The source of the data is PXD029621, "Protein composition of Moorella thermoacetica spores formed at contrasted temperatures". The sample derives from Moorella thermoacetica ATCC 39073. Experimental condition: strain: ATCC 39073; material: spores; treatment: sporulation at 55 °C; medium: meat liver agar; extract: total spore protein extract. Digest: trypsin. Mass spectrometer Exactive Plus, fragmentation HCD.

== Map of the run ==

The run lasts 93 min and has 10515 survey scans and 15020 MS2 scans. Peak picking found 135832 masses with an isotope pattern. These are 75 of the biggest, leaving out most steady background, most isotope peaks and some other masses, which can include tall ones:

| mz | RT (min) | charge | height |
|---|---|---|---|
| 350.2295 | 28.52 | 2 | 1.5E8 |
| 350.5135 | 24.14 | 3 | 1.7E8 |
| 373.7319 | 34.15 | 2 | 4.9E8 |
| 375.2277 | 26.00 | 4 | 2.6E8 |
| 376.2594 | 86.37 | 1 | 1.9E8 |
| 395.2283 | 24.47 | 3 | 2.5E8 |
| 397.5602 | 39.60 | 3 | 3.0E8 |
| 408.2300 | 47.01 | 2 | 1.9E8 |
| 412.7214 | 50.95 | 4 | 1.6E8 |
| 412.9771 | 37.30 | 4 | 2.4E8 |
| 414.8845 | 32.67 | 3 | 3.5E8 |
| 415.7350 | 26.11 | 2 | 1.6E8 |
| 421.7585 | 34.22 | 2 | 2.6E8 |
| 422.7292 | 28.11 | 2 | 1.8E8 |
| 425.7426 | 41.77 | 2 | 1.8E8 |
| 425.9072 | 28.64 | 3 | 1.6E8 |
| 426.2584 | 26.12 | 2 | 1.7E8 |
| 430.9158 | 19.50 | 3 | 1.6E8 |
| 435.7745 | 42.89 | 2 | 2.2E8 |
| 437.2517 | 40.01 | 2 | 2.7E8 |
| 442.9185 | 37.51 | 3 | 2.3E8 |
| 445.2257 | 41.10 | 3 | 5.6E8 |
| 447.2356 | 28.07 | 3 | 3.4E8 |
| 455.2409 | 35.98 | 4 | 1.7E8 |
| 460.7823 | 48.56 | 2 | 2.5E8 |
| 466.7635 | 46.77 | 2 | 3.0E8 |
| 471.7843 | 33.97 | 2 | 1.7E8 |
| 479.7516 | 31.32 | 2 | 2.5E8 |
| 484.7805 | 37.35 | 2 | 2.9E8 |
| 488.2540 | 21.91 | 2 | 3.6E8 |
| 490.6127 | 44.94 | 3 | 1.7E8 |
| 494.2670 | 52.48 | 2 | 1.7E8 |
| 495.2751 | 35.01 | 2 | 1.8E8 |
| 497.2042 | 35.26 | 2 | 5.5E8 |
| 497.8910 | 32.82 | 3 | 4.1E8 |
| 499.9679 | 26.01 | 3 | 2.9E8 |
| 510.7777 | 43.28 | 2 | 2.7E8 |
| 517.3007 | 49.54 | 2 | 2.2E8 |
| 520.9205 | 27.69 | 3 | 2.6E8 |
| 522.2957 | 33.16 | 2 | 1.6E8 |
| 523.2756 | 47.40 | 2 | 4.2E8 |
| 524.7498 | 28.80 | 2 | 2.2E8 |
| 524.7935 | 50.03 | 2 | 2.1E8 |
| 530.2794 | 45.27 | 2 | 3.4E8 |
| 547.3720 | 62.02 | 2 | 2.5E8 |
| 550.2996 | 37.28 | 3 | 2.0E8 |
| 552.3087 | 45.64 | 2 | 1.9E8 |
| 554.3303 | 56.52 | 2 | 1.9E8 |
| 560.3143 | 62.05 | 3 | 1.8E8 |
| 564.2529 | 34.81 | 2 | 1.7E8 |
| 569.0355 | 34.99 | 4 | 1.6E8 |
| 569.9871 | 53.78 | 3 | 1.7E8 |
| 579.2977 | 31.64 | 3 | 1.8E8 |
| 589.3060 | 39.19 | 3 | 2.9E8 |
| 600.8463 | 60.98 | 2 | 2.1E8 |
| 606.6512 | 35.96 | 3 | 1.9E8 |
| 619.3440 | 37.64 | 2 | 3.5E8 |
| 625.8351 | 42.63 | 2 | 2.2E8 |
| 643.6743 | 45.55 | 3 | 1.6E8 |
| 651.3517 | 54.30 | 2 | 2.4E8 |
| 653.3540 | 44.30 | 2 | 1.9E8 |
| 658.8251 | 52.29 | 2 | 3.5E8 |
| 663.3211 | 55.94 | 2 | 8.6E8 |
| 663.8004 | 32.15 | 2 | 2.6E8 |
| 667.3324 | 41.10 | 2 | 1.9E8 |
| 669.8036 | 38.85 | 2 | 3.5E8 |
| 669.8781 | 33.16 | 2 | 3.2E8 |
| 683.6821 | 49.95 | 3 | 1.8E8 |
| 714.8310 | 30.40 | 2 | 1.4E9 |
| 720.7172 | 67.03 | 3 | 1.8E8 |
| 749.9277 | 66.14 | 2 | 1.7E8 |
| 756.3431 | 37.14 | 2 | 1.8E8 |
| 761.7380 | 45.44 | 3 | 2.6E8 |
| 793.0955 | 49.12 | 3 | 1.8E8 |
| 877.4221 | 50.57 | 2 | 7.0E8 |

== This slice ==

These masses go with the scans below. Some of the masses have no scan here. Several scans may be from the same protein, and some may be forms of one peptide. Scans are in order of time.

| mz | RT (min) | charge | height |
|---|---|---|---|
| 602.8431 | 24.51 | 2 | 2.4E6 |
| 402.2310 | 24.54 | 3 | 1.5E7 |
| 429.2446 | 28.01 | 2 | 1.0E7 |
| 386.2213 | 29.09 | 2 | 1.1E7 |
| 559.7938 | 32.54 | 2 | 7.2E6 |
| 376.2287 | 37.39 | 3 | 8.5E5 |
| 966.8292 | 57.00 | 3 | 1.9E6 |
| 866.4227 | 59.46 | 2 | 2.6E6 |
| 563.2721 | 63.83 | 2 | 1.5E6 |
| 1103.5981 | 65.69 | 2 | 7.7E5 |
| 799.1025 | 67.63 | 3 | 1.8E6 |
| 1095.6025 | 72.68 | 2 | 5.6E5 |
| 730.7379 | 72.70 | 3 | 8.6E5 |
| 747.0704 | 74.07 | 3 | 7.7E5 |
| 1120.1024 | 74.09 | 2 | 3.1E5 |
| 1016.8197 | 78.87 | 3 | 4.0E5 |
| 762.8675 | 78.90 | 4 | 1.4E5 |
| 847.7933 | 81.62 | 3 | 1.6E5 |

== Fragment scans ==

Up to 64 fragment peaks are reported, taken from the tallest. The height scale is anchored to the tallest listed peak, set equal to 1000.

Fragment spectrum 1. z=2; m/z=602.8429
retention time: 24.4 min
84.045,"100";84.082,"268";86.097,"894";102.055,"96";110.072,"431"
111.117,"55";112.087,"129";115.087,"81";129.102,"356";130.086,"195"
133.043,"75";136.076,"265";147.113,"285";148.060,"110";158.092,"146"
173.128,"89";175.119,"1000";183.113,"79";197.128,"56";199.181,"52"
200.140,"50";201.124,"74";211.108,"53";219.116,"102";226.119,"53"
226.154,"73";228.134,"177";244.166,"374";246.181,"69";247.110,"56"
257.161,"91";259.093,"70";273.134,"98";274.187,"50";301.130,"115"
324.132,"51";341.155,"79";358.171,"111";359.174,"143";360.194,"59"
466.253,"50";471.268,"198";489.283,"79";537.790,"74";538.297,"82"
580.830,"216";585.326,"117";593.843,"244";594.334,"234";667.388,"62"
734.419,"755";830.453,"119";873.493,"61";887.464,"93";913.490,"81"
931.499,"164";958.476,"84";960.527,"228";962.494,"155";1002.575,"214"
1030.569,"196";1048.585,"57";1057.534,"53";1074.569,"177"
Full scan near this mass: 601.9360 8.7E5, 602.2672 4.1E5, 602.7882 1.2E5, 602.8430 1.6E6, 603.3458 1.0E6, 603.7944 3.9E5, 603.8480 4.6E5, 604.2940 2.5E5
Candidate: INSRPVYTVR
How sure: high, 99%
Fragment annotation: 175.12 is y_1; 274.19 is y_2; 538.30 is y_4; 734.42 is y_6; 489.28 is y_8^2+; 228.13 is b_2; 471.27 is b_4; 667.39 is b_6; 830.45 is b_7; 931.50 is b_8; 466.25 is b_8^2+; 1030.57 is b_9; 158.09 is y_1-NH3; 257.16 is y_2-NH3; 873.49 is y_7-NH3; 960.53 is y_8-NH3; 1074.57 is y_9-NH3; 537.79 is y_9-NH3^2+; 211.11 is b_2-NH3; 913.49 is b_8-H2O; 200.14 is a_2; 1002.58 is a_9; 593.84 is parent-H2O^2+; 594.33 is parent-NH3^2+; 173.13 is internal TV-CO; 183.11 is internal TV-H2O; 197.13 is internal PV; 201.12 is internal TV; 360.19 is internal PVY; 86.10 is imm. L/I; 112.09 is imm. R-NH3; 136.08 is imm. Y

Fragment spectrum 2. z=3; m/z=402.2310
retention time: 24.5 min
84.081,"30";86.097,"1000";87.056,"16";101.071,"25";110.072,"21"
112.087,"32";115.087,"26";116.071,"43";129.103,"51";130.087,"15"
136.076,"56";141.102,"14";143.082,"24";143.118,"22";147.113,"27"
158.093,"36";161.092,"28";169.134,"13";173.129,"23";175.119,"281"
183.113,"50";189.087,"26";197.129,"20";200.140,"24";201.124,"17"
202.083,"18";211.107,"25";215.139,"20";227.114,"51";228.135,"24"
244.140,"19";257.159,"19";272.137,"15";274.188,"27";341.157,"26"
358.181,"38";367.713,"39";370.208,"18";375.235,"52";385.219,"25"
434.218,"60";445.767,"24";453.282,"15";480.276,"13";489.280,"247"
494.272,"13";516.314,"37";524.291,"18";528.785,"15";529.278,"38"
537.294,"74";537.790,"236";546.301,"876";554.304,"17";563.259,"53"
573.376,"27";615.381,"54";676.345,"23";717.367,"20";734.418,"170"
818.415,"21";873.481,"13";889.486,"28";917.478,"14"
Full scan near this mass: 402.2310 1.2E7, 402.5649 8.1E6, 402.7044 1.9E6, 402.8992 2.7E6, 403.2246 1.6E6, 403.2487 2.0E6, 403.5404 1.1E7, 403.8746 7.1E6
Same neutral mass as scan 1, at another charge and at about the same time. Recurring here: that scan's b_2, y_1, y_2, y_6 and y_8^2+.
Candidate: INSRPVYTVR
How sure: high, 99%
Fragment annotation: 175.12 is y_1; 274.19 is y_2; 375.24 is y_3; 734.42 is y_6; 367.71 is y_6^2+; 445.77 is y_7^2+; 489.28 is y_8^2+; 546.30 is y_9^2+; 228.14 is b_2; 158.09 is y_1-NH3; 257.16 is y_2-NH3; 480.28 is y_8-H2O^2+; 537.29 is y_9-H2O^2+; 537.79 is y_9-NH3^2+; 211.11 is b_2-NH3; 200.14 is a_2; 169.13 is internal PV-CO; 173.13 is internal TV-CO; 183.11 is internal TV-H2O; 197.13 is internal PV; 201.12 is internal TV; 202.08 is internal NS; 244.14 is internal SR; 358.18 is internal NSR; 86.10 is imm. L/I; 87.06 is imm. N; 112.09 is imm. R-NH3; 136.08 is imm. Y

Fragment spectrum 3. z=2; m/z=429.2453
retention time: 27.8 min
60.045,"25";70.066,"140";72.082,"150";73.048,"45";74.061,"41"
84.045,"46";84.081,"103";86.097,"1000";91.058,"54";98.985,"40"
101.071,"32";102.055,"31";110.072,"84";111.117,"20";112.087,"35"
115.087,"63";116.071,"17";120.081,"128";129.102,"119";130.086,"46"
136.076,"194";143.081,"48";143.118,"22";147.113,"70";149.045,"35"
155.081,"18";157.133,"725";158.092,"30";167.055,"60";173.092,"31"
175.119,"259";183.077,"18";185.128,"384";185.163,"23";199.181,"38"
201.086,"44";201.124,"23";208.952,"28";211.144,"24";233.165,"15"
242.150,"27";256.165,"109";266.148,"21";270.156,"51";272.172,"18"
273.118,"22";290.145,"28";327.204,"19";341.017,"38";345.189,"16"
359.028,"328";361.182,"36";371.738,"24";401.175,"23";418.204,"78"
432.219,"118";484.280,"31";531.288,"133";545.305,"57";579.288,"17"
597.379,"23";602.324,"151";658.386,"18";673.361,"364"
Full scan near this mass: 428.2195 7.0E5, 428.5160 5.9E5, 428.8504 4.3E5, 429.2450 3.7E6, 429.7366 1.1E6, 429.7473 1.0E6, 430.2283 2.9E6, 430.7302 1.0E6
Candidate: ALAALQDR
How sure: high, 99%
Fragment annotation: 175.12 is y_1; 290.15 is y_2; 418.20 is y_3; 531.29 is y_4; 266.15 is y_4^2+; 602.32 is y_5; 673.36 is y_6; 185.13 is b_2; 256.17 is b_3; 327.20 is b_4; 158.09 is y_1-NH3; 273.12 is y_2-NH3; 401.18 is y_3-NH3; 157.13 is a_2; 115.09 is internal AA-CO; 143.08 is internal AA; 242.15 is internal LQ; 84.05 is imm. Q-NH3; 86.10 is imm. L/I; 101.07 is imm. Q; 112.09 is imm. R-NH3

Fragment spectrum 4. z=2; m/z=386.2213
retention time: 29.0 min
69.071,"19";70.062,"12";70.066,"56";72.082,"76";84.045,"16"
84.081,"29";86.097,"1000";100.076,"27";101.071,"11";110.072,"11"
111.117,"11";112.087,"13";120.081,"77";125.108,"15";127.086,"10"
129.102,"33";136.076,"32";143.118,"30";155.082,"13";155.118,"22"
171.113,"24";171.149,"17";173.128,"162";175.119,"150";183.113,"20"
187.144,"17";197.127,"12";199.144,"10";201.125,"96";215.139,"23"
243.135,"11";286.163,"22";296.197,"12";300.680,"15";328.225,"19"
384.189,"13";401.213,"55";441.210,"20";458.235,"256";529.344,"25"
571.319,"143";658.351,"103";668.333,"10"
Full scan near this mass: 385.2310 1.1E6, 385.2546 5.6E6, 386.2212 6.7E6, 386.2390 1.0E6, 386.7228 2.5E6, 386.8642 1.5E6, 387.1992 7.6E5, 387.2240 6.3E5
Candidate: LSIGPER
How sure: high, 99%
Fragment annotation: 175.12 is y_1; 401.21 is y_3; 458.24 is y_4; 571.32 is y_5; 286.16 is y_5^2+; 658.35 is y_6; 201.13 is b_2; 384.19 is y_3-NH3; 441.21 is y_4-NH3; 183.11 is b_2-H2O; 296.20 is b_3-H2O; 173.13 is a_2; 127.09 is internal GP-CO; 143.12 is internal IG-CO; 155.08 is internal GP; 171.11 is internal IG; 70.07 is imm. P; 84.05 is imm. E-H2O; 86.10 is imm. L/I; 112.09 is imm. R-NH3

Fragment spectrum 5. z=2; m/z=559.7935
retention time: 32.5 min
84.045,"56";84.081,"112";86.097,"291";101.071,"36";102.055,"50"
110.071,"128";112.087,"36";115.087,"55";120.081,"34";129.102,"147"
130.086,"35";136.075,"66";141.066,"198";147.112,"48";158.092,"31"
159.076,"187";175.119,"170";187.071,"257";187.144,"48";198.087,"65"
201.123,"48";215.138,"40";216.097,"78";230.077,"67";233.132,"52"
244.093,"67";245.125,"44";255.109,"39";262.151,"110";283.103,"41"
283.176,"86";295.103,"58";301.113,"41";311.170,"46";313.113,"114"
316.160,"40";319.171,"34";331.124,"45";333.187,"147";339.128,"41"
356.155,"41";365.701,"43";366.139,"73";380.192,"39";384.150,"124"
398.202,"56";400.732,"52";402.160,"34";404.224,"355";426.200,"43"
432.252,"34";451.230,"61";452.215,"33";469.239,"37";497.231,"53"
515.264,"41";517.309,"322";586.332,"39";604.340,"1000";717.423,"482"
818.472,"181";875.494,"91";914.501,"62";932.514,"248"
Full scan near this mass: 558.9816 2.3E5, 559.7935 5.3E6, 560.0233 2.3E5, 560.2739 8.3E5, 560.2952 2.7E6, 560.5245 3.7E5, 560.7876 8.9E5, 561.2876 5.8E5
Candidate: ADGGTLSLAASR
How sure: high, 99%
Fragment annotation: 175.12 is y_1; 262.15 is y_2; 333.19 is y_3; 404.22 is y_4; 517.31 is y_5; 604.34 is y_6; 717.42 is y_7; 818.47 is y_8; 875.49 is y_9; 932.51 is y_10; 187.07 is b_2; 244.09 is b_3; 301.11 is b_4; 402.16 is b_5; 158.09 is y_1-NH3; 245.13 is y_2-NH3; 316.16 is y_3-NH3; 586.33 is y_6-H2O; 400.73 is y_8-H2O^2+; 914.50 is y_10-H2O; 515.26 is y_11-H2O^2+; 283.10 is b_4-H2O; 384.15 is b_5-H2O; 497.23 is b_6-H2O; 159.08 is a_2; 216.10 is a_3; 187.14 is internal TL-CO; 201.12 is internal LS; 215.14 is internal TL; 230.08 is internal DGG; 331.12 is internal DGGT; 86.10 is imm. L/I; 112.09 is imm. R-NH3

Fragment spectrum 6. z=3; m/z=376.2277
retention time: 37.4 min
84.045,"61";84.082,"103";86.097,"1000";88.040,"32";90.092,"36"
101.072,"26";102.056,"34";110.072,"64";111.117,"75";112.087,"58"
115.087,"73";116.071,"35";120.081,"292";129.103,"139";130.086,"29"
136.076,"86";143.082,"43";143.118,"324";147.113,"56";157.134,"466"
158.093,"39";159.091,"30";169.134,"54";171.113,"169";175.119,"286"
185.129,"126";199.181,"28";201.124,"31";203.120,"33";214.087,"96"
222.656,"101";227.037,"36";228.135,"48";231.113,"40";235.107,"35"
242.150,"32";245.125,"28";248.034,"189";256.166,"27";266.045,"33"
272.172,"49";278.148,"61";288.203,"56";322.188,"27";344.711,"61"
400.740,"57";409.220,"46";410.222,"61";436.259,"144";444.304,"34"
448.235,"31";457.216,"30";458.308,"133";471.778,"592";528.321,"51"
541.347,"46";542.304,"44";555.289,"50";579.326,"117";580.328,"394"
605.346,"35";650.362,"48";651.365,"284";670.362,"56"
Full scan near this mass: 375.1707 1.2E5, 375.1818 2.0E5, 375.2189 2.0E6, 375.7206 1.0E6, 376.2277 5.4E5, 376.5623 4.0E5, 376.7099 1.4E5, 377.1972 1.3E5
Against scan 3, this peptide measures about 269.19 Da heavier. Shared peaks include scan 3's b_2, b_3 and y_1. Shifted by that mass, divided by the ion's charge: scan 3's y_4^2+ to 400.74 (y_6^2+ here).
Candidate: ALAALQDRLR
How sure: high, 99%
Fragment annotation: 175.12 is y_1; 288.20 is y_2; 444.30 is y_3; 222.66 is y_3^2+; 400.74 is y_6^2+; 436.26 is y_7^2+; 471.78 is y_8^2+; 528.32 is y_9^2+; 185.13 is b_2; 256.17 is b_3; 158.09 is y_1-NH3; 542.30 is y_4-NH3; 670.36 is y_5-NH3; 157.13 is a_2; 115.09 is internal AA-CO; 143.08 is internal AA; 242.15 is internal LQ; 84.05 is imm. Q-NH3; 86.10 is imm. L/I; 88.04 is imm. D; 101.07 is imm. Q; 112.09 is imm. R-NH3
Likely co-fragmented peptide: VAGLFSR (2+, m/z 375.22): 171.11 is b_2; 228.14 is b_3; 409.22 is y_3; 579.33 is y_5; 650.36 is y_6

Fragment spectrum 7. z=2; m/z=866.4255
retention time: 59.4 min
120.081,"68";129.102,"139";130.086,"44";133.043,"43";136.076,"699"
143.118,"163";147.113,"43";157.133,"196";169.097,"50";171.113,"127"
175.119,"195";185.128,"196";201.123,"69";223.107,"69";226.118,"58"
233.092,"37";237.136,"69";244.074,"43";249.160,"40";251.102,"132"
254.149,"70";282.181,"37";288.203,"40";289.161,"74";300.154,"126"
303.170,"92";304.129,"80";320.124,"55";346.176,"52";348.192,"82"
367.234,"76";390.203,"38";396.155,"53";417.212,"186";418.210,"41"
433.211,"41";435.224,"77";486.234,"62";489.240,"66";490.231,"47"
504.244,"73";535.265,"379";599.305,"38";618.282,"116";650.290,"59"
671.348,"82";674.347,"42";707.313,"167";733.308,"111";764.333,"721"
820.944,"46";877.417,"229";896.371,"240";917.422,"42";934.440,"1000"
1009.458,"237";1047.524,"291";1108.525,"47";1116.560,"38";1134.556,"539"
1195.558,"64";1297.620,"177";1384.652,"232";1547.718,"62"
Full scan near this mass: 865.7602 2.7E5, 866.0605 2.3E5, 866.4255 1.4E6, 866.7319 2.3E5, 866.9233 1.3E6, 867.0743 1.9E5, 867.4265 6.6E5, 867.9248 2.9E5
Candidate: ALYSYSLGLGGDSC[Carbamidomethyl]LR
How sure: high, 99%
Fragment annotation: 175.12 is y_1; 288.20 is y_2; 535.27 is y_4; 650.29 is y_5; 707.31 is y_6; 764.33 is y_7; 877.42 is y_8; 934.44 is y_9; 1047.52 is y_10; 1134.56 is y_11; 1297.62 is y_12; 1384.65 is y_13; 1547.72 is y_14; 185.13 is b_2; 348.19 is b_3; 435.22 is b_4; 917.42 is y_9-NH3; 417.21 is b_4-H2O; 157.13 is a_2; 143.12 is internal LG-CO; 171.11 is internal LG; 201.12 is internal SL; 223.11 is internal YS-CO; 233.09 is internal YS-H2O; 251.10 is internal YS; 133.04 is imm. C(cam); 136.08 is imm. Y

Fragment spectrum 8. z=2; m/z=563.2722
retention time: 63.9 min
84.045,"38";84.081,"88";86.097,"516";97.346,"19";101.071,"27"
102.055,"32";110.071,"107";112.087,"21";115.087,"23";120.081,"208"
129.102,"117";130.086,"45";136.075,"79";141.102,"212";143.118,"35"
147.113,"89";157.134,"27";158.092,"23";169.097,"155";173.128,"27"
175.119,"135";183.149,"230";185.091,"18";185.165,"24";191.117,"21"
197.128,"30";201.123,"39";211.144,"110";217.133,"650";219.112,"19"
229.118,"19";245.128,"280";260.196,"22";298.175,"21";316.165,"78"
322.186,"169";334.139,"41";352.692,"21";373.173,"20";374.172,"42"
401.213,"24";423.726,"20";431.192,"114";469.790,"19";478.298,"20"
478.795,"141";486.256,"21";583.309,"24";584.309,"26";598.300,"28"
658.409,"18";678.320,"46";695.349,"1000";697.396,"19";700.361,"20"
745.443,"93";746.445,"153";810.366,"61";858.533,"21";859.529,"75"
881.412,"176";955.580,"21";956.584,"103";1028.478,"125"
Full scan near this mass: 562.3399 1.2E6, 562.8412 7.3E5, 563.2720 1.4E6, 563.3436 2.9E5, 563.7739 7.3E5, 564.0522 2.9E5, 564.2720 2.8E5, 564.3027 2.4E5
Candidate: no reliable match

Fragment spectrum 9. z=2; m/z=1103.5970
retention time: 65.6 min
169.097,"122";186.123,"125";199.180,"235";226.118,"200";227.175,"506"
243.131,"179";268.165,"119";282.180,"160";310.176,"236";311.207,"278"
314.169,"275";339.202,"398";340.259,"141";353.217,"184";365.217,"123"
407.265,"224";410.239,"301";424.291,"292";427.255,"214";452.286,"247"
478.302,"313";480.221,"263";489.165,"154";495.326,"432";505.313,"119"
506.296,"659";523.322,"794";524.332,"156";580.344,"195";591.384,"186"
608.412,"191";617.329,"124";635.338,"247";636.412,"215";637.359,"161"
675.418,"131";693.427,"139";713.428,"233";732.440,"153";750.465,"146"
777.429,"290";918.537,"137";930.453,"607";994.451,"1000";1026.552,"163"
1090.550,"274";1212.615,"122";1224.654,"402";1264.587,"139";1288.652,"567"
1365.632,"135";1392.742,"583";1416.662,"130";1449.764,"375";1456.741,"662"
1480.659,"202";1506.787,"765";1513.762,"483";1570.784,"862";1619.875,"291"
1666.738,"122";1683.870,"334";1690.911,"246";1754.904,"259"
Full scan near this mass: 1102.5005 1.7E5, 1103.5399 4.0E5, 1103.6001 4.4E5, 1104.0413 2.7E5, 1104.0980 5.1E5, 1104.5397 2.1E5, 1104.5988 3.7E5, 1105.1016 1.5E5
Candidate: LGPALALGGPAPTPTDALITM[Oxidation]GR
How sure: high, 99%
Fragment annotation: 480.22 is y_4; 777.43 is y_7; 1090.55 is y_10; 1288.65 is y_12; 1456.74 is y_14; 1513.76 is y_15; 1570.78 is y_16; 1683.87 is y_17; 1754.90 is y_18; 268.17 is b_3; 339.20 is b_4; 452.29 is b_5; 523.32 is b_6; 636.41 is b_7; 693.43 is b_8; 918.54 is b_11; 713.43 is y_7-CH4SO; 1026.55 is y_10-CH4SO; 1224.65 is y_12-CH4SO; 1392.74 is y_14-CH4SO; 1449.76 is y_15-CH4SO; 1506.79 is y_16-CH4SO; 1619.88 is y_17-CH4SO; 1690.91 is y_18-CH4SO; 505.31 is b_6-H2O; 675.42 is b_8-H2O; 732.44 is b_9-H2O; 311.21 is a_4; 424.29 is a_5; 495.33 is a_6; 608.41 is a_7; 226.12 is internal GPA; 282.18 is internal PAL; 353.22 is internal PALA

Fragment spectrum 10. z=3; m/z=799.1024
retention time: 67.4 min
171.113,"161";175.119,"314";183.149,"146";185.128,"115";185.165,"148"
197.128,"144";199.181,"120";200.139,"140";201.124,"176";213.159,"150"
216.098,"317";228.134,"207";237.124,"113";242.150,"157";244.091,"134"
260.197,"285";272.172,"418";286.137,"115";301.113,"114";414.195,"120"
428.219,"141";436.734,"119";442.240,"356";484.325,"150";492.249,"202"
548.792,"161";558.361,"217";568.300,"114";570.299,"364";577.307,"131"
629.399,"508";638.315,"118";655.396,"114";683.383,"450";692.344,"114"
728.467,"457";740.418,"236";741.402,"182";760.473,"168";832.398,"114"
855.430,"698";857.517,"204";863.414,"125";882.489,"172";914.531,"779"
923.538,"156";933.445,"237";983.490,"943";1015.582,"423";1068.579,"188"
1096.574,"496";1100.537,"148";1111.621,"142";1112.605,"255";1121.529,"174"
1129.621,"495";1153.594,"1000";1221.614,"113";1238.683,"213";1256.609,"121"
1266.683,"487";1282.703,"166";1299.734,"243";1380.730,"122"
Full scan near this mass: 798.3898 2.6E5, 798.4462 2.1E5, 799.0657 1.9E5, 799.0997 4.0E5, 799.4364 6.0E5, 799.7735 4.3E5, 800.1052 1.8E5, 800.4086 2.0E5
Candidate: RGLDQLGDQLGLNTGEVANAIIK
How sure: high, 99%
Fragment annotation: 260.20 is y_2; 558.36 is y_5; 629.40 is y_6; 728.47 is y_7; 857.52 is y_8; 914.53 is y_9; 1015.58 is y_10; 1129.62 is y_11; 1299.73 is y_13; 442.24 is b_4; 570.30 is b_5; 683.38 is b_6; 855.43 is b_8; 428.22 is b_8^2+; 983.49 is b_9; 492.25 is b_9^2+; 1096.57 is b_10; 548.79 is b_10^2+; 1153.59 is b_11; 577.31 is b_11^2+; 1266.68 is b_12; 1380.73 is b_13; 1111.62 is y_11-H2O; 1112.61 is y_11-NH3; 1282.70 is y_13-NH3; 568.30 is b_11-H2O^2+; 1068.58 is a_10; 1238.68 is a_12; 171.11 is internal GL; 185.13 is internal AI; 200.14 is internal LN-CO; 216.10 is internal NT; 228.13 is internal LN; 242.15 is internal QL; 244.09 is internal DQ; 301.11 is internal GDQ; 414.20 is internal GLDQ

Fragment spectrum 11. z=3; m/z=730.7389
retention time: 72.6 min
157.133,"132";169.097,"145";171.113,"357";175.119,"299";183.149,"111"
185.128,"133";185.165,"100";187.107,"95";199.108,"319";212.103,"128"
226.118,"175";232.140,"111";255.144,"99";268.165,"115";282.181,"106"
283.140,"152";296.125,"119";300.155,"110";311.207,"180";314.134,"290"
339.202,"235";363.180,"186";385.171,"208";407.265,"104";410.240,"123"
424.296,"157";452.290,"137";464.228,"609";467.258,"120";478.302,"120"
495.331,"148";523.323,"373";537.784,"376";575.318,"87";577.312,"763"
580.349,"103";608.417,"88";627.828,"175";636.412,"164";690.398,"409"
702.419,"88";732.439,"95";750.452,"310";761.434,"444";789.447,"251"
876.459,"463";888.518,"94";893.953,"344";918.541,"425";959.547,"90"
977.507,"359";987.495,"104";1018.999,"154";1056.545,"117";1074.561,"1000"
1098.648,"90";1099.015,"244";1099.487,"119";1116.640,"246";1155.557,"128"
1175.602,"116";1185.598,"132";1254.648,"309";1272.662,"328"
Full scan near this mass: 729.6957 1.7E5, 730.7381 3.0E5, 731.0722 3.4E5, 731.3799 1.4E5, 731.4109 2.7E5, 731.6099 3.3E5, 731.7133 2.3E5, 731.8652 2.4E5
Compared with scan 9, this peptide measures about 15.98 Da lighter. Shared peaks include that scan's b_3, b_4, b_5, b_6, b_7 and b_11. Moved by the same mass: scan 9's y_4 to 464.23, y_7 to 761.43, y_10 to 1074.56, y_12 to 1272.66.
Candidate: LGPALALGGPAPTPTDALITMGR
How sure: high, 99%
Fragment annotation: 175.12 is y_1; 232.14 is y_2; 363.18 is y_3; 464.23 is y_4; 577.31 is y_5; 690.40 is y_6; 761.43 is y_7; 876.46 is y_8; 977.51 is y_9; 1074.56 is y_10; 537.78 is y_10^2+; 1175.60 is y_11; 1272.66 is y_12; 171.11 is b_2; 268.17 is b_3; 339.20 is b_4; 452.29 is b_5; 523.32 is b_6; 636.41 is b_7; 750.45 is b_9; 918.54 is b_11; 1116.64 is b_13; 1056.55 is y_10-H2O; 1254.65 is y_12-H2O; 627.83 is y_12-H2O^2+; 732.44 is b_9-H2O; 311.21 is a_4; 495.33 is a_6; 608.42 is a_7; 157.13 is internal AL-CO; 169.10 is internal PA; 185.13 is internal AL; 199.11 is internal PT; 212.10 is internal GGP; 226.12 is internal GPA; 282.18 is internal PAL; 283.14 is internal GGPA; 296.13 is internal PTD-H2O; 300.16 is internal TPT; 314.13 is internal PTD; 385.17 is internal PTDA

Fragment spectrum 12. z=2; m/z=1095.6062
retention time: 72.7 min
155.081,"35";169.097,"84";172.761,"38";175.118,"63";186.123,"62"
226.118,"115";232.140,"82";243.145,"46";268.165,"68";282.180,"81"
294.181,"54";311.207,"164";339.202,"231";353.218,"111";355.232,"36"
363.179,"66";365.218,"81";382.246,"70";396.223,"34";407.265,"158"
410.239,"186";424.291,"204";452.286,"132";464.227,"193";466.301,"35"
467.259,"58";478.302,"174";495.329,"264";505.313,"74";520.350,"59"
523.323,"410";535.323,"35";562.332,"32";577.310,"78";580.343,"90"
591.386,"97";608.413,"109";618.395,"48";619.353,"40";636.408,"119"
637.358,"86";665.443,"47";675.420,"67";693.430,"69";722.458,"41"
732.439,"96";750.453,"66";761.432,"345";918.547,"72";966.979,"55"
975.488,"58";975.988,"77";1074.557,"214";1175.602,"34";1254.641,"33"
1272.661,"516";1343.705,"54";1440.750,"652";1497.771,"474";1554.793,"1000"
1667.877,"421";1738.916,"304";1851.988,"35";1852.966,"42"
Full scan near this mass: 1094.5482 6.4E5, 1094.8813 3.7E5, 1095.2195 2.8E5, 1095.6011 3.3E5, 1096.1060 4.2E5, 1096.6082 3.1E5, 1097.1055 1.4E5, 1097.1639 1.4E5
The same neutral mass as scan 11, at another charge and at about the same time. The peaks in common include that scan's y_2, y_3, y_4, y_5, y_7, y_10, y_11 and y_12.
Candidate: LGPALALGGPAPTPTDALITMGR
How sure: high, 99%
Fragment annotation: 175.12 is y_1; 232.14 is y_2; 363.18 is y_3; 464.23 is y_4; 577.31 is y_5; 761.43 is y_7; 1074.56 is y_10; 1175.60 is y_11; 1272.66 is y_12; 1343.71 is y_13; 1440.75 is y_14; 1497.77 is y_15; 1554.79 is y_16; 1667.88 is y_17; 1738.92 is y_18; 1851.99 is y_19; 268.17 is b_3; 339.20 is b_4; 452.29 is b_5; 523.32 is b_6; 636.41 is b_7; 693.43 is b_8; 750.45 is b_9; 918.55 is b_11; 1254.64 is y_12-H2O; 505.31 is b_6-H2O; 618.40 is b_7-H2O; 675.42 is b_8-H2O; 732.44 is b_9-H2O; 311.21 is a_4; 424.29 is a_5; 495.33 is a_6; 608.41 is a_7; 722.46 is a_9; 155.08 is internal GP; 169.10 is internal PA; 226.12 is internal GPA; 282.18 is internal PAL; 353.22 is internal PALA; 355.23 is internal LALG; 466.30 is internal PALAL

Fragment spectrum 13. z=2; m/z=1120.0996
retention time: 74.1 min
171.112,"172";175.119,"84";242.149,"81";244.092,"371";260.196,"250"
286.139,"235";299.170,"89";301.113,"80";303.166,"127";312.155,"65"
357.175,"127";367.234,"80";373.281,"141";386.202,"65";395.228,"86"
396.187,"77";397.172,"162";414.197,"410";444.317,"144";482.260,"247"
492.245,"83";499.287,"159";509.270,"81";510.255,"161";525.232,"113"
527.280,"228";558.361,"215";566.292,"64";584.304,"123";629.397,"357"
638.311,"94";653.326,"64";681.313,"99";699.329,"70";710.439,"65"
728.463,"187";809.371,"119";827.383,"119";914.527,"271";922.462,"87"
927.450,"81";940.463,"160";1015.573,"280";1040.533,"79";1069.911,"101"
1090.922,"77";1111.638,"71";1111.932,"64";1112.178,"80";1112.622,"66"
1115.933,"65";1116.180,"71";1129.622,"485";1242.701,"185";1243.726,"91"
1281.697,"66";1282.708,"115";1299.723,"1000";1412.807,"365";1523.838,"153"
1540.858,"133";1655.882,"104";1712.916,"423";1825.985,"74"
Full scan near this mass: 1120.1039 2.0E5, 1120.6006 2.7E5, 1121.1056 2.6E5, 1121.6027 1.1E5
Against scan 10, the neutral mass is about 156.10 Da lighter. Shared peaks include scan 10's y_2, y_5, y_6, y_7, y_9, y_10, y_11 and y_13. Shifted by that mass: that scan's b_4 to 286.14 (b_3 here), b_5 to 414.20 (b_4 here), b_6 to 527.28 (b_5 here), b_8 to 699.33 (b_7 here), b_9 to 827.38 (b_8 here).
Candidate: GLDQLGDQLGLNTGEVANAIIK
How sure: high, 99%
Fragment annotation: 260.20 is y_2; 373.28 is y_3; 444.32 is y_4; 558.36 is y_5; 629.40 is y_6; 728.46 is y_7; 914.53 is y_9; 1015.57 is y_10; 1129.62 is y_11; 1242.70 is y_12; 1299.72 is y_13; 1412.81 is y_14; 1540.86 is y_15; 1655.88 is y_16; 1712.92 is y_17; 1825.99 is y_18; 171.11 is b_2; 286.14 is b_3; 414.20 is b_4; 527.28 is b_5; 584.30 is b_6; 699.33 is b_7; 827.38 is b_8; 940.46 is b_9; 1282.71 is y_13-NH3; 1523.84 is y_15-NH3; 396.19 is b_4-H2O; 397.17 is b_4-NH3; 509.27 is b_5-H2O; 510.26 is b_5-NH3; 566.29 is b_6-H2O; 681.31 is b_7-H2O; 809.37 is b_8-H2O; 922.46 is b_9-H2O; 386.20 is a_4; 499.29 is a_5; 242.15 is internal QL; 244.09 is internal DQ; 299.17 is internal QLG; 301.11 is internal GDQ; 357.18 is internal LDQ

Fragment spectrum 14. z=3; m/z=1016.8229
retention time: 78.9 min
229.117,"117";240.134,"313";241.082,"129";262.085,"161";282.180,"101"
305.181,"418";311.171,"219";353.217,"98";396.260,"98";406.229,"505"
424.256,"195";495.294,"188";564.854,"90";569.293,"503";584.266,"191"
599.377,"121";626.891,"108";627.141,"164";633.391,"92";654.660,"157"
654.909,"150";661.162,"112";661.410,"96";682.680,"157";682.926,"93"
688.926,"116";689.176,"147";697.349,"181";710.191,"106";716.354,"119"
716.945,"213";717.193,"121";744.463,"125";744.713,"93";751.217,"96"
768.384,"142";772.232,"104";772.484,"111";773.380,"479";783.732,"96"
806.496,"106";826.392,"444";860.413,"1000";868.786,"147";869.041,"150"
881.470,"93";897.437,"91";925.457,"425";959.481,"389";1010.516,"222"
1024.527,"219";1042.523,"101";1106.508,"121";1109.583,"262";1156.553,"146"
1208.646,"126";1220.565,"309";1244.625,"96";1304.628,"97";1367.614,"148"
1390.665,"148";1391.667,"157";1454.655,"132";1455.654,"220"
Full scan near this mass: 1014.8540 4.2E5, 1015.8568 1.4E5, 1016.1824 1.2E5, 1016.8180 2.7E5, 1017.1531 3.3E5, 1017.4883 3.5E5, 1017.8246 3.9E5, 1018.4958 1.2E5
Candidate: LAPAAAGSELEVVEEQSFNM[Oxidation]VSGFYTTGK
How sure: high, 99%
Fragment annotation: 305.18 is y_3; 406.23 is y_4; 569.29 is y_5; 716.35 is y_6; 773.38 is y_7; 860.41 is y_8; 959.48 is y_9; 1106.51 is y_10; 1220.57 is y_11; 1367.61 is y_12; 1454.66 is y_13; 282.18 is b_3; 353.22 is b_4; 424.26 is b_5; 495.29 is b_6; 768.38 is b_9; 881.47 is b_10; 1010.52 is b_11; 1109.58 is b_12; 1208.65 is b_13; 1042.52 is y_10-CH4SO; 1156.55 is y_11-CH4SO; 1390.67 is y_13-CH4SO; 396.26 is a_5; 229.12 is internal EV; 240.13 is internal APA; 262.09 is internal NM[Oxidation]; 311.17 is internal APAA; 1391.67 is y_13-CH4SO M+1; 1455.65 is y_13 M+1

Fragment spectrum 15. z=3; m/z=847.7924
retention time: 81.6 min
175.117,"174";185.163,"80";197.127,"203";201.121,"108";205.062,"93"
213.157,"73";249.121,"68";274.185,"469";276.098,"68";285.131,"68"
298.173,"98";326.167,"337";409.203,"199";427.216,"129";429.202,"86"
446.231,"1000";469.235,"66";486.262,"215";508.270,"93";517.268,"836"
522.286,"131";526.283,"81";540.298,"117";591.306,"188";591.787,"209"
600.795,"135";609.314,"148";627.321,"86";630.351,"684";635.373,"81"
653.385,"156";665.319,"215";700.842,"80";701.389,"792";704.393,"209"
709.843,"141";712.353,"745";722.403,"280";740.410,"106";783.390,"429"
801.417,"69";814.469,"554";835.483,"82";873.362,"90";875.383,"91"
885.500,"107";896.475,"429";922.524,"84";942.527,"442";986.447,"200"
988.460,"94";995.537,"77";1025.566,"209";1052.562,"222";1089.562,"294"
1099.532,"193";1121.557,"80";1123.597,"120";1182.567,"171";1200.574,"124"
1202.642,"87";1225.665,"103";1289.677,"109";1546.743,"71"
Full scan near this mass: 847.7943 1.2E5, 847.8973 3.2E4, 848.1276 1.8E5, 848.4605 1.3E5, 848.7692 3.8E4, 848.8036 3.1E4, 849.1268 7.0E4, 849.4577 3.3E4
Candidate: SLPVETILSGPSASIM[Oxidation]GALALAPSSR
How sure: fairly high, 95%
Fragment annotation: 175.12 is y_1; 446.23 is y_4; 517.27 is y_5; 630.35 is y_6; 701.39 is y_7; 814.47 is y_8; 885.50 is y_9; 942.53 is y_10; 1089.56 is y_11; 1202.64 is y_12; 1289.68 is y_13; 801.42 is y_17^2+; 201.12 is b_2; 298.17 is b_3; 526.28 is b_5; 740.41 is b_7; 429.20 is y_4-NH3; 1025.57 is y_11-CH4SO; 508.27 is b_5-H2O; 609.31 is b_6-H2O; 722.40 is b_7-H2O; 835.48 is b_8-H2O; 197.13 is internal PV; 205.06 is internal M[Oxidation]G; 276.10 is internal M[Oxidation]GA; 326.17 is internal PVE; 427.22 is internal PVET; 540.30 is internal PVETI; 653.39 is internal PVETIL

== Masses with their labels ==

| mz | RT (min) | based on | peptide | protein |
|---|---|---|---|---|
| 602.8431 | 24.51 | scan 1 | INSRPVYTVR | Hydantoinase/oxoprolinase (Q2RJT4) |
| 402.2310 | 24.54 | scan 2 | INSRPVYTVR | Hydantoinase/oxoprolinase (Q2RJT4) |
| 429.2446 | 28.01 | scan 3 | ALAALQDR | Hydantoinase/oxoprolinase (Q2RJT4) |
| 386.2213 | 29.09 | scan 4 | LSIGPER | Hydantoinase/oxoprolinase (Q2RJT4) |
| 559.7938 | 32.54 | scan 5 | ADGGTLSLAASR | Hydantoinase/oxoprolinase (Q2RJT4) |
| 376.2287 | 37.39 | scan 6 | ALAALQDRLR | Hydantoinase/oxoprolinase (Q2RJT4) |
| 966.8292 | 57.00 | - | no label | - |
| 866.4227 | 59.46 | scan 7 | ALYSYSLGLGGDSC[Carbamidomethyl]LR | Hydantoinase/oxoprolinase (Q2RJT4) |
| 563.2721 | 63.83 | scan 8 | no label | - |
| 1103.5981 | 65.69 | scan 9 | LGPALALGGPAPTPTDALITM[Oxidation]GR | Hydantoinase/oxoprolinase (Q2RJT4) |
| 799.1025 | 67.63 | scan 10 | RGLDQLGDQLGLNTGEVANAIIK | Hydantoinase/oxoprolinase (Q2RJT4) |
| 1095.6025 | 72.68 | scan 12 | LGPALALGGPAPTPTDALITMGR | Hydantoinase/oxoprolinase (Q2RJT4) |
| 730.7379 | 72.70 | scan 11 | LGPALALGGPAPTPTDALITMGR | Hydantoinase/oxoprolinase (Q2RJT4) |
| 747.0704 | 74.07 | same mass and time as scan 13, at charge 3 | GLDQLGDQLGLNTGEVANAIIK | Hydantoinase/oxoprolinase (Q2RJT4) |
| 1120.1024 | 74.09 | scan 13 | GLDQLGDQLGLNTGEVANAIIK | Hydantoinase/oxoprolinase (Q2RJT4) |
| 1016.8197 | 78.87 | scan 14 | LAPAAAGSELEVVEEQSFNM[Oxidation]VSGFYTTGK | Hydantoinase/oxoprolinase (Q2RJT4) |
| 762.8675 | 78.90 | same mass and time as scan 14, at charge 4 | LAPAAAGSELEVVEEQSFNM[Oxidation]VSGFYTTGK | Hydantoinase/oxoprolinase (Q2RJT4) |
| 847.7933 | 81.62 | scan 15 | SLPVETILSGPSASIM[Oxidation]GALALAPSSR | Hydantoinase/oxoprolinase (Q2RJT4) |

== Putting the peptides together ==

- Scans 1, 2, 3, 4, 5, 6, 7, 9, 10, 11, 12, 13, 14 and 15: 11 peptides of Hydantoinase/oxoprolinase (Moth_0990, Q2RJT4). These scans cover residues 217-254, 294-309, 315-344, 355-377, 394-403, 496-505 and 507-535 of its 557 residues.